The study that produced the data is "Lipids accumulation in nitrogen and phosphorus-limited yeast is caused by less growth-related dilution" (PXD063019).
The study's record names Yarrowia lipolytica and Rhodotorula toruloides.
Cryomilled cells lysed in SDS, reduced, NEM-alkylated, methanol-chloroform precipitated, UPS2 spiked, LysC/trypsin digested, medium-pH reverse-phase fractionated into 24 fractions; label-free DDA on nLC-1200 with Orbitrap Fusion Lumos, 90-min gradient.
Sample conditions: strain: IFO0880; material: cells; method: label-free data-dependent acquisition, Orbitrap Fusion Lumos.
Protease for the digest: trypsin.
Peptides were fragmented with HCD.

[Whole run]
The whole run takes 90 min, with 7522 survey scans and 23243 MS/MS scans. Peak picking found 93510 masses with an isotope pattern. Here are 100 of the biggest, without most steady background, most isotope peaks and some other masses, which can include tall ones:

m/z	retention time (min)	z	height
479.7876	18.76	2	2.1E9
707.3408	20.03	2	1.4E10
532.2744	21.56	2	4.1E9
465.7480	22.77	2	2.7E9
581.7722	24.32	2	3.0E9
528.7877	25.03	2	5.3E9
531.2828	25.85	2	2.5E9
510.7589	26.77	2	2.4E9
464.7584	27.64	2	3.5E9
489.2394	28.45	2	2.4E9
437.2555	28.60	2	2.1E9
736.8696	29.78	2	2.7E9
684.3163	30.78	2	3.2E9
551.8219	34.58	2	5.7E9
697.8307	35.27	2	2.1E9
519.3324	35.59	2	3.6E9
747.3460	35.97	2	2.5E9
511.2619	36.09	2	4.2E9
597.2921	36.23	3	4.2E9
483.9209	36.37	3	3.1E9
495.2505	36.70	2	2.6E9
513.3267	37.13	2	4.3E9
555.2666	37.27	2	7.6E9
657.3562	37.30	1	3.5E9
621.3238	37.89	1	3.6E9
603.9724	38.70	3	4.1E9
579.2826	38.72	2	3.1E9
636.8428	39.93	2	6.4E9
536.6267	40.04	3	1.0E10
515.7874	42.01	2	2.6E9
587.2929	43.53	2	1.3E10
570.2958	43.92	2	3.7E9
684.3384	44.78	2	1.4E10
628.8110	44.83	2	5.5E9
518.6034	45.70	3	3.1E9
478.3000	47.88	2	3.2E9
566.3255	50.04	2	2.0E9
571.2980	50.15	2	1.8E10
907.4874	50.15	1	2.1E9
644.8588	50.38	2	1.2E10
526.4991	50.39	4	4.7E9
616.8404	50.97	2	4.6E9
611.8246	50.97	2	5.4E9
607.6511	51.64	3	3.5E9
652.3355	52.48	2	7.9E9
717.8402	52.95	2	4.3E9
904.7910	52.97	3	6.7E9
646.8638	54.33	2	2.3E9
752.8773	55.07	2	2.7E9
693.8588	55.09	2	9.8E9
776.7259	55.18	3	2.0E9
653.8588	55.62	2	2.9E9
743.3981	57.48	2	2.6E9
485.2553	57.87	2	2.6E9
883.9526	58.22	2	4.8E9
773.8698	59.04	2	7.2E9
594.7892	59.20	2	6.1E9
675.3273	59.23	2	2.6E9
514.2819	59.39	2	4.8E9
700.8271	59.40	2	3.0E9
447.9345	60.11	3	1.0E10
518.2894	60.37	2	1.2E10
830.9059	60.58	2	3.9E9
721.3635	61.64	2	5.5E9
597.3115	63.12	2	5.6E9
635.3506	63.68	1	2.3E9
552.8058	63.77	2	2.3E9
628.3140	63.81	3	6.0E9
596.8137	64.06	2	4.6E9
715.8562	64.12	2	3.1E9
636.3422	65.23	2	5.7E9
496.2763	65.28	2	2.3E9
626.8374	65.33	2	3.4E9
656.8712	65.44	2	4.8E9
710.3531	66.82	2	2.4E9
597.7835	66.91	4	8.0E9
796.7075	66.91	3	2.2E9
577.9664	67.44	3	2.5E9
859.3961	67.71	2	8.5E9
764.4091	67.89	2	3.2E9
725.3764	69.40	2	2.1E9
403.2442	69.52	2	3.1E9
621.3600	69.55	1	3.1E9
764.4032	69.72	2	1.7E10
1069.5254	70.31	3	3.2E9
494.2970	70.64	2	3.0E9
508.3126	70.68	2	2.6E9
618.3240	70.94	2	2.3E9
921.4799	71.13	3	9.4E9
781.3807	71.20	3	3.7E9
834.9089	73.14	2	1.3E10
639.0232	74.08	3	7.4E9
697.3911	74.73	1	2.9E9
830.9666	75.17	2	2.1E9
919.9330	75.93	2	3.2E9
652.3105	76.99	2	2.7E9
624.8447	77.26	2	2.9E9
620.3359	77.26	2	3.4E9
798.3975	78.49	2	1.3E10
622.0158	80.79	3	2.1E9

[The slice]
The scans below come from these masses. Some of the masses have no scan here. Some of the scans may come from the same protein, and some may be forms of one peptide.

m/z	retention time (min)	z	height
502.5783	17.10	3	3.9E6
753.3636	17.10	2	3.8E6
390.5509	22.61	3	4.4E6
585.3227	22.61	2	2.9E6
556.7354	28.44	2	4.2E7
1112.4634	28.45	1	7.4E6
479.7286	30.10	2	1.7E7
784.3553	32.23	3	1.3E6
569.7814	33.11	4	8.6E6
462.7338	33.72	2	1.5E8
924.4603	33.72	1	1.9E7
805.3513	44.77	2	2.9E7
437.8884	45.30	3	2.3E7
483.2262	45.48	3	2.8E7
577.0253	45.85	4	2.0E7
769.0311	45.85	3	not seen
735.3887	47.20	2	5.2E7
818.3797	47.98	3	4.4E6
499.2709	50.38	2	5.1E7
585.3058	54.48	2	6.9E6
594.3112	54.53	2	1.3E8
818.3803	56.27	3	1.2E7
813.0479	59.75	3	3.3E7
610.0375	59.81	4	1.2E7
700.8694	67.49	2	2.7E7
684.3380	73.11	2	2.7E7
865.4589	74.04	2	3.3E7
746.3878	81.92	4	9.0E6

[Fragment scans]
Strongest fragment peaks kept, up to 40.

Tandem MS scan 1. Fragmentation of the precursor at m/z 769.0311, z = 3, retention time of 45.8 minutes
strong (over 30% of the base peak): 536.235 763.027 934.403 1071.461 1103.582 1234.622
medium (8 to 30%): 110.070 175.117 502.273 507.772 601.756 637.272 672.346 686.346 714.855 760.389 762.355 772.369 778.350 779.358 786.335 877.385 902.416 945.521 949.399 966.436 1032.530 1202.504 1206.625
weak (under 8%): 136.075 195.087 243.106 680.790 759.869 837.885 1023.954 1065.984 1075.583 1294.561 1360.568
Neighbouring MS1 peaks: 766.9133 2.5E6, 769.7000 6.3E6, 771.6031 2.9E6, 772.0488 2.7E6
Peak assignments: 175.12 [y1+]; 502.27 [y4+]; 762.36 [y6+]; 877.39 [y7+]; 934.40 [y8+]; 1071.46 [y9+]; 536.24 [y9++]; 1202.50 [y10+]; 601.76 [y10++]; 637.27 [y11++]; 1360.57 [y12+]; 680.79 [y12++]; 945.52 [b8+]; 1103.58 [b10+]; 1234.62 [b11+]; 686.35 [b12++]; 714.86 [b13++]; 772.37 [b14++]; 837.89 [b15++]; 902.42 [b16++]; 966.44 [b17++]; 1065.98 [b19++]; 1023.95 [y18-NH3++]; 507.77 [b9-H2O++]; 1075.58 [a10+]; 1206.63 [a11+]; 763.03 [prec-H2O+++]; 195.09 [internal HG]; 110.07 [imm H]
Top hit: LQAREFTVSAMHGDMEQAQR 0.99
Source protein: ATP-dependent RNA helicase eIF4A (FGENESH: predicted gene_4.63, A0A0K3CGW5)

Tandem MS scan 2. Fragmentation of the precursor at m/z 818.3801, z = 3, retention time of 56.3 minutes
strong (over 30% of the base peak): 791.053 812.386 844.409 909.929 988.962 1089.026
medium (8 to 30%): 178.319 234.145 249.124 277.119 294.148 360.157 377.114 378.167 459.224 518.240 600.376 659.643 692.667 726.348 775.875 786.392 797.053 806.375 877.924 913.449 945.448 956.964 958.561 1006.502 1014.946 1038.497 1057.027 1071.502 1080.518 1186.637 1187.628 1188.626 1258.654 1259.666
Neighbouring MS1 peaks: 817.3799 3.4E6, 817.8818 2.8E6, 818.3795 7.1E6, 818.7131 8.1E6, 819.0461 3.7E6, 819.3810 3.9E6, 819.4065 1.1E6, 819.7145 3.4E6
Peak assignments: 294.15 [y2+]; 775.88 [y13++]; 844.41 [y14++]; 909.93 [y15++]; 945.45 [y16++]; 988.96 [y17++]; 1038.50 [y18++]; 692.67 [y18+++]; 1089.03 [y19++]; 726.35 [y19+++]; 277.12 [b2+]; 378.17 [b3+]; 877.92 [y15-CH4SO++]; 913.45 [y16-CH4SO++]; 956.96 [y17-CH4SO++]; 1006.50 [y18-CH4SO++]; 1057.03 [y19-CH4SO++]; 1080.52 [y19-NH3++]; 360.16 [b3-H2O+]; 459.22 [b4-H2O+]; 1014.95 [b18-H2O++]; 1071.50 [b19-H2O++]; 249.12 [a2+]; 797.05 [prec-CH4SO+++]; 812.39 [prec-H2O+++]
Top hit: EFTVSAMHGDMEQAQREVIM(ox)K 0.85; or EFTVSAMHGDM(ox)EQAQREVIMK 0.05
The peaks do not settle the modification site.
Source protein: ATP-dependent RNA helicase eIF4A (FGENESH: predicted gene_4.63, A0A0K3CGW5)

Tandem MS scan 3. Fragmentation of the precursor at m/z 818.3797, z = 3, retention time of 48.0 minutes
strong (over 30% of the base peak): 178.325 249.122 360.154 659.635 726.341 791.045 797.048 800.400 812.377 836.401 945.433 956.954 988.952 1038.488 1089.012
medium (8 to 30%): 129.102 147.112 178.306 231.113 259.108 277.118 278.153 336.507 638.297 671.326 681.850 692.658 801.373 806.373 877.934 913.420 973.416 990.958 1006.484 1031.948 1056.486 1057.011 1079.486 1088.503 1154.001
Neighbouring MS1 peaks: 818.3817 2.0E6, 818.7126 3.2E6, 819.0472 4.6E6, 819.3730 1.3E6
Same precursor as scan 2, but 8 min earlier. A modification may sit on another residue here, which would move the fragments between the two sites. Shared peaks include scan 2's b2+, y16++, y17++, y18++, y18+++, y19++ and y19+++.
Peak assignments: 147.11 [y1+]; 278.15 [y2+]; 681.85 [y11++]; 836.40 [y14++]; 945.43 [y16++]; 988.95 [y17++]; 1038.49 [y18++]; 692.66 [y18+++]; 1089.01 [y19++]; 726.34 [y19+++]; 277.12 [b2+]; 1031.95 [b18++]; 1088.50 [b19++]; 1154.00 [b20++]; 129.10 [y1-H2O+]; 956.95 [y17-CH4SO++]; 1006.48 [y18-CH4SO++]; 1057.01 [y19-CH4SO++]; 259.11 [b2-H2O+]; 360.15 [b3-H2O+]; 973.42 [b17-H2O++]; 1079.49 [b19-H2O++]; 249.12 [a2+]; 797.05 [prec-CH4SO+++]; 812.38 [prec-H2O+++]
Top hit: EFTVSAM(ox)HGDMEQAQREVIMK 0.90
Source protein: ATP-dependent RNA helicase eIF4A (FGENESH: predicted gene_4.63, A0A0K3CGW5)

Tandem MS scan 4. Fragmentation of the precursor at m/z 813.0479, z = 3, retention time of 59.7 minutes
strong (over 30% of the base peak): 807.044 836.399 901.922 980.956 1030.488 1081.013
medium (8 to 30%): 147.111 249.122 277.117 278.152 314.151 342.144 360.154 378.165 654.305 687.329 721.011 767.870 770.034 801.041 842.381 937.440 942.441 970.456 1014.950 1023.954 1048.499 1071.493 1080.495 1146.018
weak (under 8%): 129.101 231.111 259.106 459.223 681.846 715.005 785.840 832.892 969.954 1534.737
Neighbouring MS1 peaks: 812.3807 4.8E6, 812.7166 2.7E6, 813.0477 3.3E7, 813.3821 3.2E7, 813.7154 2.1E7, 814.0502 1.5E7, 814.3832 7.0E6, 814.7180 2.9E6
Against scan 3, the neutral mass is about 16.00 Da lighter. The peaks in common include scan 3's b2+, y1+, y2+, y11++ and y14++. Shifted by that mass, divided by the ion's charge: that scan's b18++ to 1023.95, b19++ to 1080.50, b20++ to 1146.02, y16++ to 937.44, y17++ to 980.96.
Peak assignments: 147.11 [y1+]; 278.15 [y2+]; 681.85 [y11++]; 1534.74 [y13+]; 767.87 [y13++]; 836.40 [y14++]; 901.92 [y15++]; 937.44 [y16++]; 980.96 [y17++]; 1030.49 [y18++]; 687.33 [y18+++]; 1081.01 [y19++]; 721.01 [y19+++]; 770.03 [y20+++]; 277.12 [b2+]; 378.17 [b3+]; 1023.95 [b18++]; 1080.50 [b19++]; 1146.02 [b20++]; 129.10 [y1-H2O+]; 259.11 [b2-H2O+]; 360.15 [b3-H2O+]; 459.22 [b4-H2O+]; 1014.95 [b18-H2O++]; 1071.49 [b19-H2O++]; 249.12 [a2+]; 807.04 [prec-H2O+++]
Top hit: EFTVSAMHGDMEQAQREVIMK 0.99
Source protein: ATP-dependent RNA helicase eIF4A (FGENESH: predicted gene_4.63, A0A0K3CGW5)

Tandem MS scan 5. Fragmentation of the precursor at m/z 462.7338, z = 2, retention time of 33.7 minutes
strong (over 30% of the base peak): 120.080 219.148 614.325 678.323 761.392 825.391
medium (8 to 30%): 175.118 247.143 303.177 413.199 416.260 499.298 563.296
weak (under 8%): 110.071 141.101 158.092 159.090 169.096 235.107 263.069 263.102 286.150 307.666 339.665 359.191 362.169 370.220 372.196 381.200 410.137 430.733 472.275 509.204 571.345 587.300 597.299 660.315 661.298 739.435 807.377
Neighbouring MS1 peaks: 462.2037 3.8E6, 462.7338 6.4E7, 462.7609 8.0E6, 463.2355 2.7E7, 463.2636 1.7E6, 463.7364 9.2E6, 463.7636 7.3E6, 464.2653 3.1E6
Peak assignments: 175.12 [y1+]; 303.18 [y2+]; 416.26 [y3+]; 563.30 [y4+]; 678.32 [y5+]; 339.67 [y5++]; 825.39 [y6+]; 413.20 [y6++]; 247.14 [b2+]; 362.17 [b3+]; 509.20 [b4+]; 158.09 [y1-NH3+]; 286.15 [y2-NH3+]; 499.30 [y4-CH4SO+]; 614.33 [y5-CH4SO+]; 660.32 [y5-H2O+]; 661.30 [y5-NH3+]; 307.67 [y5-CH4SO++]; 761.39 [y6-CH4SO+]; 807.38 [y6-H2O+]; 381.20 [y6-CH4SO++]; 219.15 [a2+]; 430.73 [prec-CH4SO++]; 235.11 [internal FD-CO]; 263.07 [internal DM(ox)]; 263.10 [internal FD]; 410.14 [internal FDM(ox)]; 120.08 [imm F]
Top hit: VFDM(ox)IQR 0.99
Source protein: ATP-dependent RNA helicase eIF4A (FGENESH: predicted gene_4.63, A0A0K3CGW5)

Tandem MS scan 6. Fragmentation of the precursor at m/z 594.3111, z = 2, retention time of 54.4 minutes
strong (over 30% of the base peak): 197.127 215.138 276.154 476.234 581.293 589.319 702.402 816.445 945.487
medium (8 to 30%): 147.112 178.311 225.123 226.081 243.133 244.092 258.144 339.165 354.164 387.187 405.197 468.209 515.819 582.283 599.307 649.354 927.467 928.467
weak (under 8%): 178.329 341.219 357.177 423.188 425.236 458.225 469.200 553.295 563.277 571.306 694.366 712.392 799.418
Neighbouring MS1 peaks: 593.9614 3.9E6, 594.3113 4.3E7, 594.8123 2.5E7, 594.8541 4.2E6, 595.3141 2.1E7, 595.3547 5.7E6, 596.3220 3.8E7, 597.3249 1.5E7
Peak assignments: 147.11 [y1+]; 276.15 [y2+]; 405.20 [y3+]; 476.23 [y4+]; 589.32 [y5+]; 702.40 [y6+]; 816.45 [y7+]; 945.49 [y8+]; 243.13 [b2+]; 599.31 [b5+]; 712.39 [b6+]; 258.14 [y2-H2O+]; 387.19 [y3-H2O+]; 458.23 [y4-H2O+]; 571.31 [y5-H2O+]; 799.42 [y7-NH3+]; 927.47 [y8-H2O+]; 928.47 [y8-NH3+]; 225.12 [b2-H2O+]; 354.16 [b3-H2O+]; 468.21 [b4-H2O+]; 581.29 [b5-H2O+]; 582.28 [b5-NH3+]; 215.14 [a2+]; 226.08 [internal EN-H2O]; 244.09 [internal EN]; 339.17 [internal LEN-H2O]; 341.22 [internal NLL]; 357.18 [internal LEN]
Top hit: ELENLLAEEK 0.99
Source protein: V-type proton ATPase subunit C (FGENESH: predicted gene_1.754, A0A0K3C7S8)

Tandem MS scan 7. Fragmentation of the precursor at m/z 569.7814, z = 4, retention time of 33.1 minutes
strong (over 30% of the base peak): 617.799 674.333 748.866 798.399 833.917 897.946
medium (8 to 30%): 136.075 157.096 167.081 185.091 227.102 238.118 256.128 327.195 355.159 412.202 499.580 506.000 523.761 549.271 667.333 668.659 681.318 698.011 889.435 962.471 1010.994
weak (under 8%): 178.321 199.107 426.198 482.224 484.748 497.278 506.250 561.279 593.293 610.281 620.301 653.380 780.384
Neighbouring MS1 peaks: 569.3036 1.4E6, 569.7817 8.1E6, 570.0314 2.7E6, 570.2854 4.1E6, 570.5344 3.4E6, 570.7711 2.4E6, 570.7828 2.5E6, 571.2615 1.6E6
Peak assignments: 497.28 [y4+]; 653.38 [y5+]; 327.20 [y5++]; 484.75 [y8++]; 549.27 [y9++]; 617.80 [y10++]; 412.20 [y10+++]; 667.33 [y11++]; 748.87 [y12++]; 499.58 [y12+++]; 798.40 [y13++]; 833.92 [y14++]; 897.95 [y15++]; 962.47 [y16++]; 1010.99 [y17++]; 674.33 [y17+++]; 506.00 [y17++++]; 698.01 [y18+++]; 523.76 [y18++++]; 185.09 [b2+]; 256.13 [b3+]; 482.22 [b5+]; 610.28 [b6+]; 681.32 [b7+]; 780.38 [b8+]; 889.44 [y15-NH3++]; 167.08 [b2-H2O+]; 238.12 [b3-H2O+]; 157.10 [a2+]; 199.11 [internal PE-CO]; 227.10 [internal PE]; 355.16 [internal PEQ]; 426.20 [internal APEQ]; 136.08 [imm Y]; 506.25 [y17++++ isotope]
Top hit: PSAPEQAVYVHEEADRPQPR 0.99
Source protein: Aspartate-semialdehyde dehydrogenase (FGENESH: predicted gene_12.232, A0A0K3CSP2)

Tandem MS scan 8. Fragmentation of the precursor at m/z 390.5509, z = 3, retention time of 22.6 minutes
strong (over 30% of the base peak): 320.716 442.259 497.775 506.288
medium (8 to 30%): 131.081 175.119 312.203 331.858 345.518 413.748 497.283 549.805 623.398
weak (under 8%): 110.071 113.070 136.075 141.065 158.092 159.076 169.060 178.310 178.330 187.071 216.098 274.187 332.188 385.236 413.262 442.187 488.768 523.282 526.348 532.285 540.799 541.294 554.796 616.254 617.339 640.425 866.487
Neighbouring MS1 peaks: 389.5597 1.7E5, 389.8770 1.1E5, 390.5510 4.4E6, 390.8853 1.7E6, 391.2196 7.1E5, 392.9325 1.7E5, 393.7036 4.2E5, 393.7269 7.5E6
Peak assignments: 175.12 [y1+]; 274.19 [y2+]; 640.43 [y5+]; 320.72 [y5++]; 385.24 [y6++]; 413.75 [y7++]; 442.26 [y8++]; 506.29 [y9++]; 549.81 [y10++]; 159.08 [b2+]; 158.09 [y1-NH3+]; 413.26 [y3-NH3+]; 526.35 [y4-NH3+]; 623.40 [y5-NH3+]; 312.20 [y5-NH3++]; 866.49 [y8-NH3+]; 497.28 [y9-H2O++]; 497.78 [y9-NH3++]; 540.80 [y10-H2O++]; 541.29 [y10-NH3++]; 141.07 [b2-H2O+]; 131.08 [a2+]; 169.06 [internal GE-H2O]; 187.07 [internal GE]; 216.10 [internal SQ]
Top hit: ASQGGEPLRVR 0.99
Source protein: Phenylalanine--tRNA ligase, mitochondrial (FGENESH: predicted gene_3.572, A0A0K3CCH3)

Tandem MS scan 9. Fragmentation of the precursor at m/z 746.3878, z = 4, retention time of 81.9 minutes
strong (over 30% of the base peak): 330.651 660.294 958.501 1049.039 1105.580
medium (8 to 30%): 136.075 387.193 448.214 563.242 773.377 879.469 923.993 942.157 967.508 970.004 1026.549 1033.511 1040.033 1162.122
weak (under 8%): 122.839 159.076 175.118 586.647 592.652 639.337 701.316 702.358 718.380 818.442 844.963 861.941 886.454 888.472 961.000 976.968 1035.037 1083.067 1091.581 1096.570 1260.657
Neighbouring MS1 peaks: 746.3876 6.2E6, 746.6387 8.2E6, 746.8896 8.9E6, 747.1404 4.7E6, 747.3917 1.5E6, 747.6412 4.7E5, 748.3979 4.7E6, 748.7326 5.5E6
Peak assignments: 175.12 [y1+]; 448.21 [y4+]; 563.24 [y5+]; 660.29 [y6+]; 330.65 [y6++]; 773.38 [y7+]; 387.19 [y7++]; 886.45 [y8+]; 861.94 [y15++]; 976.97 [y17++]; 1033.51 [y18++]; 942.16 [y25+++]; 159.08 [b2+]; 818.44 [b8+]; 1260.66 [b12+]; 923.99 [b17++]; 967.51 [b18++]; 1049.04 [b19++]; 1105.58 [b20++]; 1162.12 [b21++]; 958.50 [b18-H2O++]; 1040.03 [b19-H2O++]; 1096.57 [b20-H2O++]; 136.08 [imm Y]
Top hit: ASPLAQHLVLDDGRPYISYILPDGTDR 0.99
Source protein: V-type proton ATPase subunit C (FGENESH: predicted gene_1.754, A0A0K3C7S8)

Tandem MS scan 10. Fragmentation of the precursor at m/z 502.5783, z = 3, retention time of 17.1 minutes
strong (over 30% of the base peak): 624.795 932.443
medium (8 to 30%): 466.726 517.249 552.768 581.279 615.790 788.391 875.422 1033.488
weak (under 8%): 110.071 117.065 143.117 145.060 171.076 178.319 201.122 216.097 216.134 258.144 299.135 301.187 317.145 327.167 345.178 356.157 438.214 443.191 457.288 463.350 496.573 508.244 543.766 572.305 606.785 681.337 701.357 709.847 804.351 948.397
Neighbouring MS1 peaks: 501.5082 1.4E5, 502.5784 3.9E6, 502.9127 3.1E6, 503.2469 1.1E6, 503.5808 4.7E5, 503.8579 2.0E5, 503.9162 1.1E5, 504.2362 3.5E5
Peak assignments: 301.19 [y3+]; 457.29 [y4+]; 701.36 [y6+]; 788.39 [y7+]; 875.42 [y8+]; 438.21 [y8++]; 932.44 [y9+]; 466.73 [y9++]; 1033.49 [y10+]; 517.25 [y10++]; 552.77 [y11++]; 581.28 [y12++]; 624.80 [y13++]; 681.34 [y14++]; 709.85 [y15++]; 145.06 [b2+]; 258.14 [b3+]; 345.18 [b4+]; 508.24 [y10-H2O++]; 543.77 [y11-H2O++]; 615.79 [y13-H2O++]; 327.17 [b4-H2O+]; 117.07 [a2+]; 496.57 [prec-H2O+++]; 201.12 [internal IS]; 216.10 [internal SGA]; 317.15 [internal SGAT]
Top hit: SGISGATGSSEDRPGK 0.99
Source protein: BY PROTMAP: gi|472583522|gb|EMS21155.1| TGF beta receptor associated protein [Rhodosporidium toruloides NP11] gi|647396884|emb|CDR39543.1| RHTO0S04e06238g1_1 [Rhodosporidium toruloides] (FGENESH: predicted gene_1.260, A0A0K3C490)

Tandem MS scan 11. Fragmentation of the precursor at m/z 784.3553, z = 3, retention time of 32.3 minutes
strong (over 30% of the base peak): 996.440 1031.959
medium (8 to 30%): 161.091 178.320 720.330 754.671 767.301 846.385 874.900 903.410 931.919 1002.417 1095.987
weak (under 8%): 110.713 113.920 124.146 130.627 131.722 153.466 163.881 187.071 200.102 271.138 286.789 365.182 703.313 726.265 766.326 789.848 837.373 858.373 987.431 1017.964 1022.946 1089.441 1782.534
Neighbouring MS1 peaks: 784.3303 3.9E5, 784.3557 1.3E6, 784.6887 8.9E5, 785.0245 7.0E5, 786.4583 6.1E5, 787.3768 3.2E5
Peak assignments: 161.09 [y2+]; 1002.42 [b9+]; 1089.44 [b10+]; 789.85 [b15++]; 846.39 [b16++]; 874.90 [b17++]; 903.41 [b18++]; 931.92 [b19++]; 996.44 [b20++]; 1031.96 [b21++]; 1095.99 [b22++]; 271.14 [y3-H2O+]; 837.37 [b16-H2O++]; 987.43 [b20-H2O++]; 1022.95 [b21-H2O++]; 187.07 [internal GE]; 200.10 [internal AQ]
Top hit: YISHGAEEDSPPHGTIGGGEAQAA 0.90
Source protein: Proteophosphoglycan ppg4 (AAT19DRAFT_12919, A0A2T0AD28)

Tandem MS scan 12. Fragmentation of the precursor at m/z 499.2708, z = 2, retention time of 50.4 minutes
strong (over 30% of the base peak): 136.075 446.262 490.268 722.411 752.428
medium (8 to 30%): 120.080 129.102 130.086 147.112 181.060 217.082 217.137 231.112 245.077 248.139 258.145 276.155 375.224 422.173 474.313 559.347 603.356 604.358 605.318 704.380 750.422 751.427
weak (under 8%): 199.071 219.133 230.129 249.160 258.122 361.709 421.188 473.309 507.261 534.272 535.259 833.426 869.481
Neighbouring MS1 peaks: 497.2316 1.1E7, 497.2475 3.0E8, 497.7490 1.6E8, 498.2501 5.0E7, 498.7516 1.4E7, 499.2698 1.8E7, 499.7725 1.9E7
Peak assignments: 147.11 [y1+]; 276.16 [y2+]; 375.22 [y3+]; 446.26 [y4+]; 559.35 [y5+]; 722.41 [y6+]; 361.71 [y6++]; 869.48 [y7+]; 129.10 [y1-H2O+]; 130.09 [y1-NH3+]; 258.15 [y2-H2O+]; 258.12 [b2-H2O+]; 421.19 [b3-H2O+]; 422.17 [b3-NH3+]; 534.27 [b4-H2O+]; 535.26 [b4-NH3+]; 704.38 [b6-H2O+]; 833.43 [b7-H2O+]; 248.14 [a2+]; 490.27 [prec-H2O++]; 120.08 [imm F]; 136.08 [imm Y]
Top hit: QFYIAVEK 0.99
Source protein: ATP-dependent RNA helicase eIF4A (FGENESH: predicted gene_4.63, A0A0K3CGW5)

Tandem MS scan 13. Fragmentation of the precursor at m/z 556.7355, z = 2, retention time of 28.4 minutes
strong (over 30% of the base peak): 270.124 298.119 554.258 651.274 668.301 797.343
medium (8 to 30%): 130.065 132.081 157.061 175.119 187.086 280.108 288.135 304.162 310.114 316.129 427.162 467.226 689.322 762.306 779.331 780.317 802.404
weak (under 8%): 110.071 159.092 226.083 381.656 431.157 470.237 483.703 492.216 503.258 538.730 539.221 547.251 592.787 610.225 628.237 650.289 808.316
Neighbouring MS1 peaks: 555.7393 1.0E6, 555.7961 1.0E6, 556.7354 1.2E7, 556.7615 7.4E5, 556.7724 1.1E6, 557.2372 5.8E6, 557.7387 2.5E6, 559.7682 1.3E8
Peak assignments: 175.12 [y1+]; 304.16 [y2+]; 467.23 [y3+]; 554.26 [y4+]; 668.30 [y5+]; 797.34 [y6+]; 492.22 [y7++]; 316.13 [b2+]; 650.29 [y5-H2O+]; 651.27 [y5-NH3+]; 779.33 [y6-H2O+]; 780.32 [y6-NH3+]; 483.70 [y7-NH3++]; 298.12 [b2-H2O+]; 427.16 [b3-H2O+]; 628.24 [b5-H2O+]; 288.14 [a2+]; 159.09 [imm W]
Top hit: EWENSYER 0.99
Source protein: V-type proton ATPase subunit C (FGENESH: predicted gene_1.754, A0A0K3C7S8)

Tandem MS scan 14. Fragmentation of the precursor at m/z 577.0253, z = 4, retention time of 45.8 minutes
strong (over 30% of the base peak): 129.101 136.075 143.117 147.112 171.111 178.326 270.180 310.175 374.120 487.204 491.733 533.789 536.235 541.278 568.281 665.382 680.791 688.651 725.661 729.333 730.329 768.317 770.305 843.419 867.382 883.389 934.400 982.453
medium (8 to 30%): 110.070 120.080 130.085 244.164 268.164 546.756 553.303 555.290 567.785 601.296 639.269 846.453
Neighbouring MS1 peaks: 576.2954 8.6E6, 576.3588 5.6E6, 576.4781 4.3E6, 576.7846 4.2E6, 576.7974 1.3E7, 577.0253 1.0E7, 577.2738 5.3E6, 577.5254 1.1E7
Same neutral mass as scan 1, at another charge and at about the same time. Shared peaks include that scan's y8+, y9++ and y12++.
Peak assignments: 934.40 [y8+]; 536.24 [y9++]; 680.79 [y12++]; 730.33 [y13++]; 688.65 [y18+++]; 846.45 [b7+]; 110.07 [imm H]; 120.08 [imm F]
Top hit: LQAREFTVSAMHGDMEQAQR 0.90
Source protein: ATP-dependent RNA helicase eIF4A (FGENESH: predicted gene_4.63, A0A0K3CGW5)

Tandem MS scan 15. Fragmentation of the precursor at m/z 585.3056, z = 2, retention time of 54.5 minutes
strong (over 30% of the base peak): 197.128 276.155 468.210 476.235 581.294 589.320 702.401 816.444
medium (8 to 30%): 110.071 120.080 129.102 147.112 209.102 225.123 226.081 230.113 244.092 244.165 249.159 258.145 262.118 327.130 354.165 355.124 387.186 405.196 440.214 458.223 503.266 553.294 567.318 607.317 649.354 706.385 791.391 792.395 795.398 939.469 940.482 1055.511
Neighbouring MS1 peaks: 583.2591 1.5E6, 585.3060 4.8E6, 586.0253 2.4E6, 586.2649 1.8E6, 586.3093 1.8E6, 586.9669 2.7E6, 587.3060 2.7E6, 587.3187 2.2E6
Against scan 6, the neutral mass is about 18.01 Da lighter. Shared peaks include that scan's y1+, y2+, y3+, y4+, y5+, y6+ and y7+. Shifted by that mass: that scan's b2+ to 225.12, b5+ to 581.29.
Peak assignments: 147.11 [y1+]; 276.16 [y2+]; 405.20 [y3+]; 476.24 [y4+]; 589.32 [y5+]; 702.40 [y6+]; 816.44 [y7+]; 225.12 [b2+]; 354.17 [b3+]; 468.21 [b4+]; 581.29 [b5+]; 129.10 [y1-H2O+]; 258.15 [y2-H2O+]; 387.19 [y3-H2O+]; 458.22 [y4-H2O+]; 197.13 [a2+]; 440.21 [a4+]; 553.29 [a5+]; 226.08 [internal EN-H2O]; 244.09 [internal EN]
Top hit: (pyro)-ELENLLAEEK 0.75
Source protein: V-type proton ATPase subunit C (FGENESH: predicted gene_1.754, A0A0K3C7S8), if the peptide is right

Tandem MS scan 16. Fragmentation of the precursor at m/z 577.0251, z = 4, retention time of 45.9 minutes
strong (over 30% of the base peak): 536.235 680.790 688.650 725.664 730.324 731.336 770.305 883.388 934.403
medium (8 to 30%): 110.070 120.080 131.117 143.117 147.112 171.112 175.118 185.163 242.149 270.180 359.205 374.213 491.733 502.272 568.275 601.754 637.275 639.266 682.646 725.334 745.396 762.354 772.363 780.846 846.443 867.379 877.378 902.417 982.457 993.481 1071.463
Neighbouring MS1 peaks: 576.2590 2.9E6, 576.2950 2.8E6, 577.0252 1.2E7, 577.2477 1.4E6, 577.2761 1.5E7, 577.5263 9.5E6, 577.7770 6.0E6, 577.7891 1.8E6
The same neutral mass as scan 1, at another charge and at about the same time. Shared peaks include scan 1's y6+, y7+, y8+, y9+, y9++, y10++, y11++ and y12++.
Peak assignments: 175.12 [y1+]; 374.21 [y3+]; 502.27 [y4+]; 762.35 [y6+]; 877.38 [y7+]; 934.40 [y8+]; 1071.46 [y9+]; 536.24 [y9++]; 601.75 [y10++]; 637.28 [y11++]; 680.79 [y12++]; 730.32 [y13++]; 780.85 [y14++]; 688.65 [y18+++]; 731.34 [y19+++]; 242.15 [b2+]; 745.40 [b6+]; 846.44 [b7+]; 772.36 [b14++]; 902.42 [b16++]; 110.07 [imm H]; 120.08 [imm F]
Top hit: LQAREFTVSAMHGDMEQAQR 0.99
Source protein: ATP-dependent RNA helicase eIF4A (FGENESH: predicted gene_4.63, A0A0K3CGW5)

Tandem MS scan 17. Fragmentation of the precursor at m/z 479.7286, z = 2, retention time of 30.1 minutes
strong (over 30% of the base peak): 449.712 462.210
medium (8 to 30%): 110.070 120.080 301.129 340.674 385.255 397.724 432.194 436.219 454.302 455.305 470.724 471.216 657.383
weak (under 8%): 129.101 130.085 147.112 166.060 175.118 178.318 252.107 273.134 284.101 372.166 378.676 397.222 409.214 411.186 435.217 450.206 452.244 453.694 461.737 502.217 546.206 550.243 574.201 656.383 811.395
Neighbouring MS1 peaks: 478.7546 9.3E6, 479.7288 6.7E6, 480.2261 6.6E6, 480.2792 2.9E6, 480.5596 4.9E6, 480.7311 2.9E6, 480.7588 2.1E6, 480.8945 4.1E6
Peak assignments: 175.12 [y1+]; 385.26 [y3+]; 340.67 [y5++]; 435.22 [b3+]; 574.20 [b4+]; 546.21 [a4+]; 470.72 [prec-H2O++]; 471.22 [prec-NH3++]; 120.08 [imm F]
Top hit: FMRDPIR and an aluminium ion in place of three protons (+23.958 Da), position not fixed by the fragments 0.70
Source protein: ATP-dependent RNA helicase eIF4A (FGENESH: predicted gene_4.63, A0A0K3CGW5), if the peptide is right

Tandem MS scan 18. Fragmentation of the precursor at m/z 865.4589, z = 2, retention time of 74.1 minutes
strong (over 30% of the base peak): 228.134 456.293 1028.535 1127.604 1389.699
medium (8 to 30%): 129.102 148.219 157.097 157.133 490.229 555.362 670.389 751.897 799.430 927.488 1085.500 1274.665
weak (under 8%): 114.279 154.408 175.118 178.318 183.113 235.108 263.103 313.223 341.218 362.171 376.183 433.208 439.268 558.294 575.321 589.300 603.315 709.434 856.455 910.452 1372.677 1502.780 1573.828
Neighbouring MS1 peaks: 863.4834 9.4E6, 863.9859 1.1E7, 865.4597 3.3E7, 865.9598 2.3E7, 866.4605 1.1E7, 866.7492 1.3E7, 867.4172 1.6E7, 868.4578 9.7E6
Peak assignments: 175.12 [y1+]; 456.29 [y4+]; 555.36 [y5+]; 670.39 [y6+]; 799.43 [y7+]; 927.49 [y8+]; 1028.54 [y9+]; 1127.60 [y10+]; 1274.67 [y11+]; 1389.70 [y12+]; 1502.78 [y13+]; 751.90 [y13++]; 1573.83 [y14+]; 157.10 [b2+]; 228.13 [b3+]; 341.22 [b4+]; 603.32 [b6+]; 439.27 [y4-NH3+]; 910.45 [y8-NH3+]; 1372.68 [y12-NH3+]; 129.10 [a2+]; 313.22 [a4+]; 575.32 [a6+]; 856.46 [prec-H2O++]; 235.11 [internal N(deam)F-CO]; 263.10 [internal N(deam)F]; 362.17 [internal N(deam)FV]
Top hit: GVAIN(deam)FVTQEDVPALR 0.99
Source protein: ATP-dependent RNA helicase eIF4A (FGENESH: predicted gene_4.63, A0A0K3CGW5)

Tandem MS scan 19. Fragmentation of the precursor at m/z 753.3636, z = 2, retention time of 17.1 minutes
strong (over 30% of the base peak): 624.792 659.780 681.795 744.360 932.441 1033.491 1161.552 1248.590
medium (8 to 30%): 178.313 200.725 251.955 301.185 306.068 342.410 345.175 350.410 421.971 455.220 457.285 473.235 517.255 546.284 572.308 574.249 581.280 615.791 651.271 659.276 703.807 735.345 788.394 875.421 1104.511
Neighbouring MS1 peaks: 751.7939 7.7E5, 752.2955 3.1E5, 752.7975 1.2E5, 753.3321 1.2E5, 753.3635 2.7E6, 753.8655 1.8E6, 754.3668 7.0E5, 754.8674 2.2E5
The same neutral mass as scan 10, at another charge and at about the same time. Shared peaks include scan 10's y4+, y7+, y8+, y9+, y10+, y10++, y12++ and y13++.
Peak assignments: 301.19 [y3+]; 457.29 [y4+]; 572.31 [y5+]; 788.39 [y7+]; 875.42 [y8+]; 932.44 [y9+]; 1033.49 [y10+]; 517.26 [y10++]; 1104.51 [y11+]; 1161.55 [y12+]; 581.28 [y12++]; 1248.59 [y13+]; 624.79 [y13++]; 345.18 [b4+]; 473.24 [b6+]; 615.79 [y13-H2O++]; 455.22 [b6-H2O+]; 744.36 [prec-H2O++]
Top hit: SGISGATGSSEDRPGK 0.99
Source protein: BY PROTMAP: gi|472583522|gb|EMS21155.1| TGF beta receptor associated protein [Rhodosporidium toruloides NP11] gi|647396884|emb|CDR39543.1| RHTO0S04e06238g1_1 [Rhodosporidium toruloides] (FGENESH: predicted gene_1.260, A0A0K3C490)

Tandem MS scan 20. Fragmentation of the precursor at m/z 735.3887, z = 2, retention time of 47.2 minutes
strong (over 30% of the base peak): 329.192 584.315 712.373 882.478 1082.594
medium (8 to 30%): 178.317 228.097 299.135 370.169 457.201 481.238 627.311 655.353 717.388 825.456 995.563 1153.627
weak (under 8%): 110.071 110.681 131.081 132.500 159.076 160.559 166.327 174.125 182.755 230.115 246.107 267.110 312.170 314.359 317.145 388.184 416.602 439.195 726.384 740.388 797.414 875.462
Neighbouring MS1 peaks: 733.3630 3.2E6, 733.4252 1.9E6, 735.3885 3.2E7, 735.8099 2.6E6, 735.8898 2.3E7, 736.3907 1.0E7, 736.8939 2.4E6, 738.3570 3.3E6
Peak assignments: 329.19 [y3+]; 584.32 [y6+]; 655.35 [y7+]; 712.37 [y8+]; 825.46 [y9+]; 882.48 [y10+]; 995.56 [y11+]; 1082.59 [y12+]; 1153.63 [y13+]; 159.08 [b2+]; 246.11 [b3+]; 317.15 [b4+]; 388.18 [b5+]; 312.17 [y3-NH3+]; 228.10 [b3-H2O+]; 299.14 [b4-H2O+]; 370.17 [b5-H2O+]; 457.20 [b6-H2O+]; 627.31 [b8-H2O+]; 740.39 [b9-H2O+]; 797.41 [b10-H2O+]; 131.08 [a2+]; 726.38 [prec-H2O++]; 230.12 [internal ASA]
Top hit: SASAASLGLGAPGTPGR 0.99
Source protein: Proteophosphoglycan ppg4 (AAT19DRAFT_12919, A0A2T0AD28)

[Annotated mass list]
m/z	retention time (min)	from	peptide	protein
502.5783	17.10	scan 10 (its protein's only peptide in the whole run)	SGISGATGSSEDRPGK	BY PROTMAP: gi|472583522|gb|EMS21155.1| TGF beta receptor associated protein [Rhodosporidium toruloides NP11] gi|647396884|emb|CDR39543.1| RHTO0S04e06238g1_1 [Rhodosporidium toruloides] (A0A0K3C490) (rests on one peptide)
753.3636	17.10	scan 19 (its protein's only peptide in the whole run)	SGISGATGSSEDRPGK	BY PROTMAP: gi|472583522|gb|EMS21155.1| TGF beta receptor associated protein [Rhodosporidium toruloides NP11] gi|647396884|emb|CDR39543.1| RHTO0S04e06238g1_1 [Rhodosporidium toruloides] (A0A0K3C490) (rests on one peptide)
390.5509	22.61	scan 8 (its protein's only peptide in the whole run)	ASQGGEPLRVR	Phenylalanine--tRNA ligase, mitochondrial (A0A0K3CCH3) (rests on one peptide)
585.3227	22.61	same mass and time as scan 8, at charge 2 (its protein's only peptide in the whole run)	ASQGGEPLRVR	Phenylalanine--tRNA ligase, mitochondrial (A0A0K3CCH3) (rests on one peptide)
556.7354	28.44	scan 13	EWENSYER	V-type proton ATPase subunit C (A0A0K3C7S8)
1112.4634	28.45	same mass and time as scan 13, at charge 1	EWENSYER	V-type proton ATPase subunit C (A0A0K3C7S8)
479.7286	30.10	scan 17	FMRDPIR plus an aluminium ion in place of three protons (+23.958 Da), site not determined (uncertain)	ATP-dependent RNA helicase eIF4A (A0A0K3CGW5), if the peptide is right
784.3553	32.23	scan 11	YISHGAEEDSPPHGTIGGGEAQAA	Proteophosphoglycan ppg4 (A0A2T0AD28)
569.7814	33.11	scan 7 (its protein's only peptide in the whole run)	PSAPEQAVYVHEEADRPQPR	Aspartate-semialdehyde dehydrogenase (A0A0K3CSP2) (rests on one peptide)
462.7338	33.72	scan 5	VFDM(ox)IQR	ATP-dependent RNA helicase eIF4A (A0A0K3CGW5)
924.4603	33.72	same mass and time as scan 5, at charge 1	VFDM(ox)IQR	ATP-dependent RNA helicase eIF4A (A0A0K3CGW5)
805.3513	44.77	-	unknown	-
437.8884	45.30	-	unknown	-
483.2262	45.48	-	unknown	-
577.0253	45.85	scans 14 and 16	LQAREFTVSAMHGDMEQAQR	ATP-dependent RNA helicase eIF4A (A0A0K3CGW5)
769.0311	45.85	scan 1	LQAREFTVSAMHGDMEQAQR	ATP-dependent RNA helicase eIF4A (A0A0K3CGW5)
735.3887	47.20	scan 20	SASAASLGLGAPGTPGR	Proteophosphoglycan ppg4 (A0A2T0AD28)
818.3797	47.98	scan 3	EFTVSAM(ox)HGDMEQAQREVIMK	ATP-dependent RNA helicase eIF4A (A0A0K3CGW5)
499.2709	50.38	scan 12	QFYIAVEK	ATP-dependent RNA helicase eIF4A (A0A0K3CGW5)
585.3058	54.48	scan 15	(pyro)-ELENLLAEEK (uncertain)	V-type proton ATPase subunit C (A0A0K3C7S8), if the peptide is right
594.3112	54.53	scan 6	ELENLLAEEK	V-type proton ATPase subunit C (A0A0K3C7S8)
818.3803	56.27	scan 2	EFTVSAMHGDMEQAQREVIM(ox)K (site uncertain)	ATP-dependent RNA helicase eIF4A (A0A0K3CGW5)
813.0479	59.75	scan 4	EFTVSAMHGDMEQAQREVIMK	ATP-dependent RNA helicase eIF4A (A0A0K3CGW5)
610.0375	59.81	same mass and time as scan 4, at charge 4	EFTVSAMHGDMEQAQREVIMK	ATP-dependent RNA helicase eIF4A (A0A0K3CGW5)
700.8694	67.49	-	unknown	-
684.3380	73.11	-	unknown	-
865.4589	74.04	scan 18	GVAIN(deam)FVTQEDVPALR	ATP-dependent RNA helicase eIF4A (A0A0K3CGW5)
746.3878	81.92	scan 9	ASPLAQHLVLDDGRPYISYILPDGTDR	V-type proton ATPase subunit C (A0A0K3C7S8)

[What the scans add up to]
- Scans 1, 2, 3, 4, 5, 12, 14, 16 and 18: 5 peptides of ATP-dependent RNA helicase eIF4A (FGENESH: predicted gene_4.63, A0A0K3CGW5). These scans cover residues 172-178, 258-265, 302-326 and 380-395 of its 416 residues. Scan 17 may belong here too.
- Scans 6, 9 and 13: 3 peptides of V-type proton ATPase subunit C (FGENESH: predicted gene_1.754, A0A0K3C7S8). These scans cover residues 151-177, 278-285 and 346-355 of its 470 residues. Scan 15 may belong here too.
- Scans 11 and 20: 2 peptides of Proteophosphoglycan ppg4 (AAT19DRAFT_12919, A0A2T0AD28). These scans cover residues 539-555 and 588-611 of its 612 residues.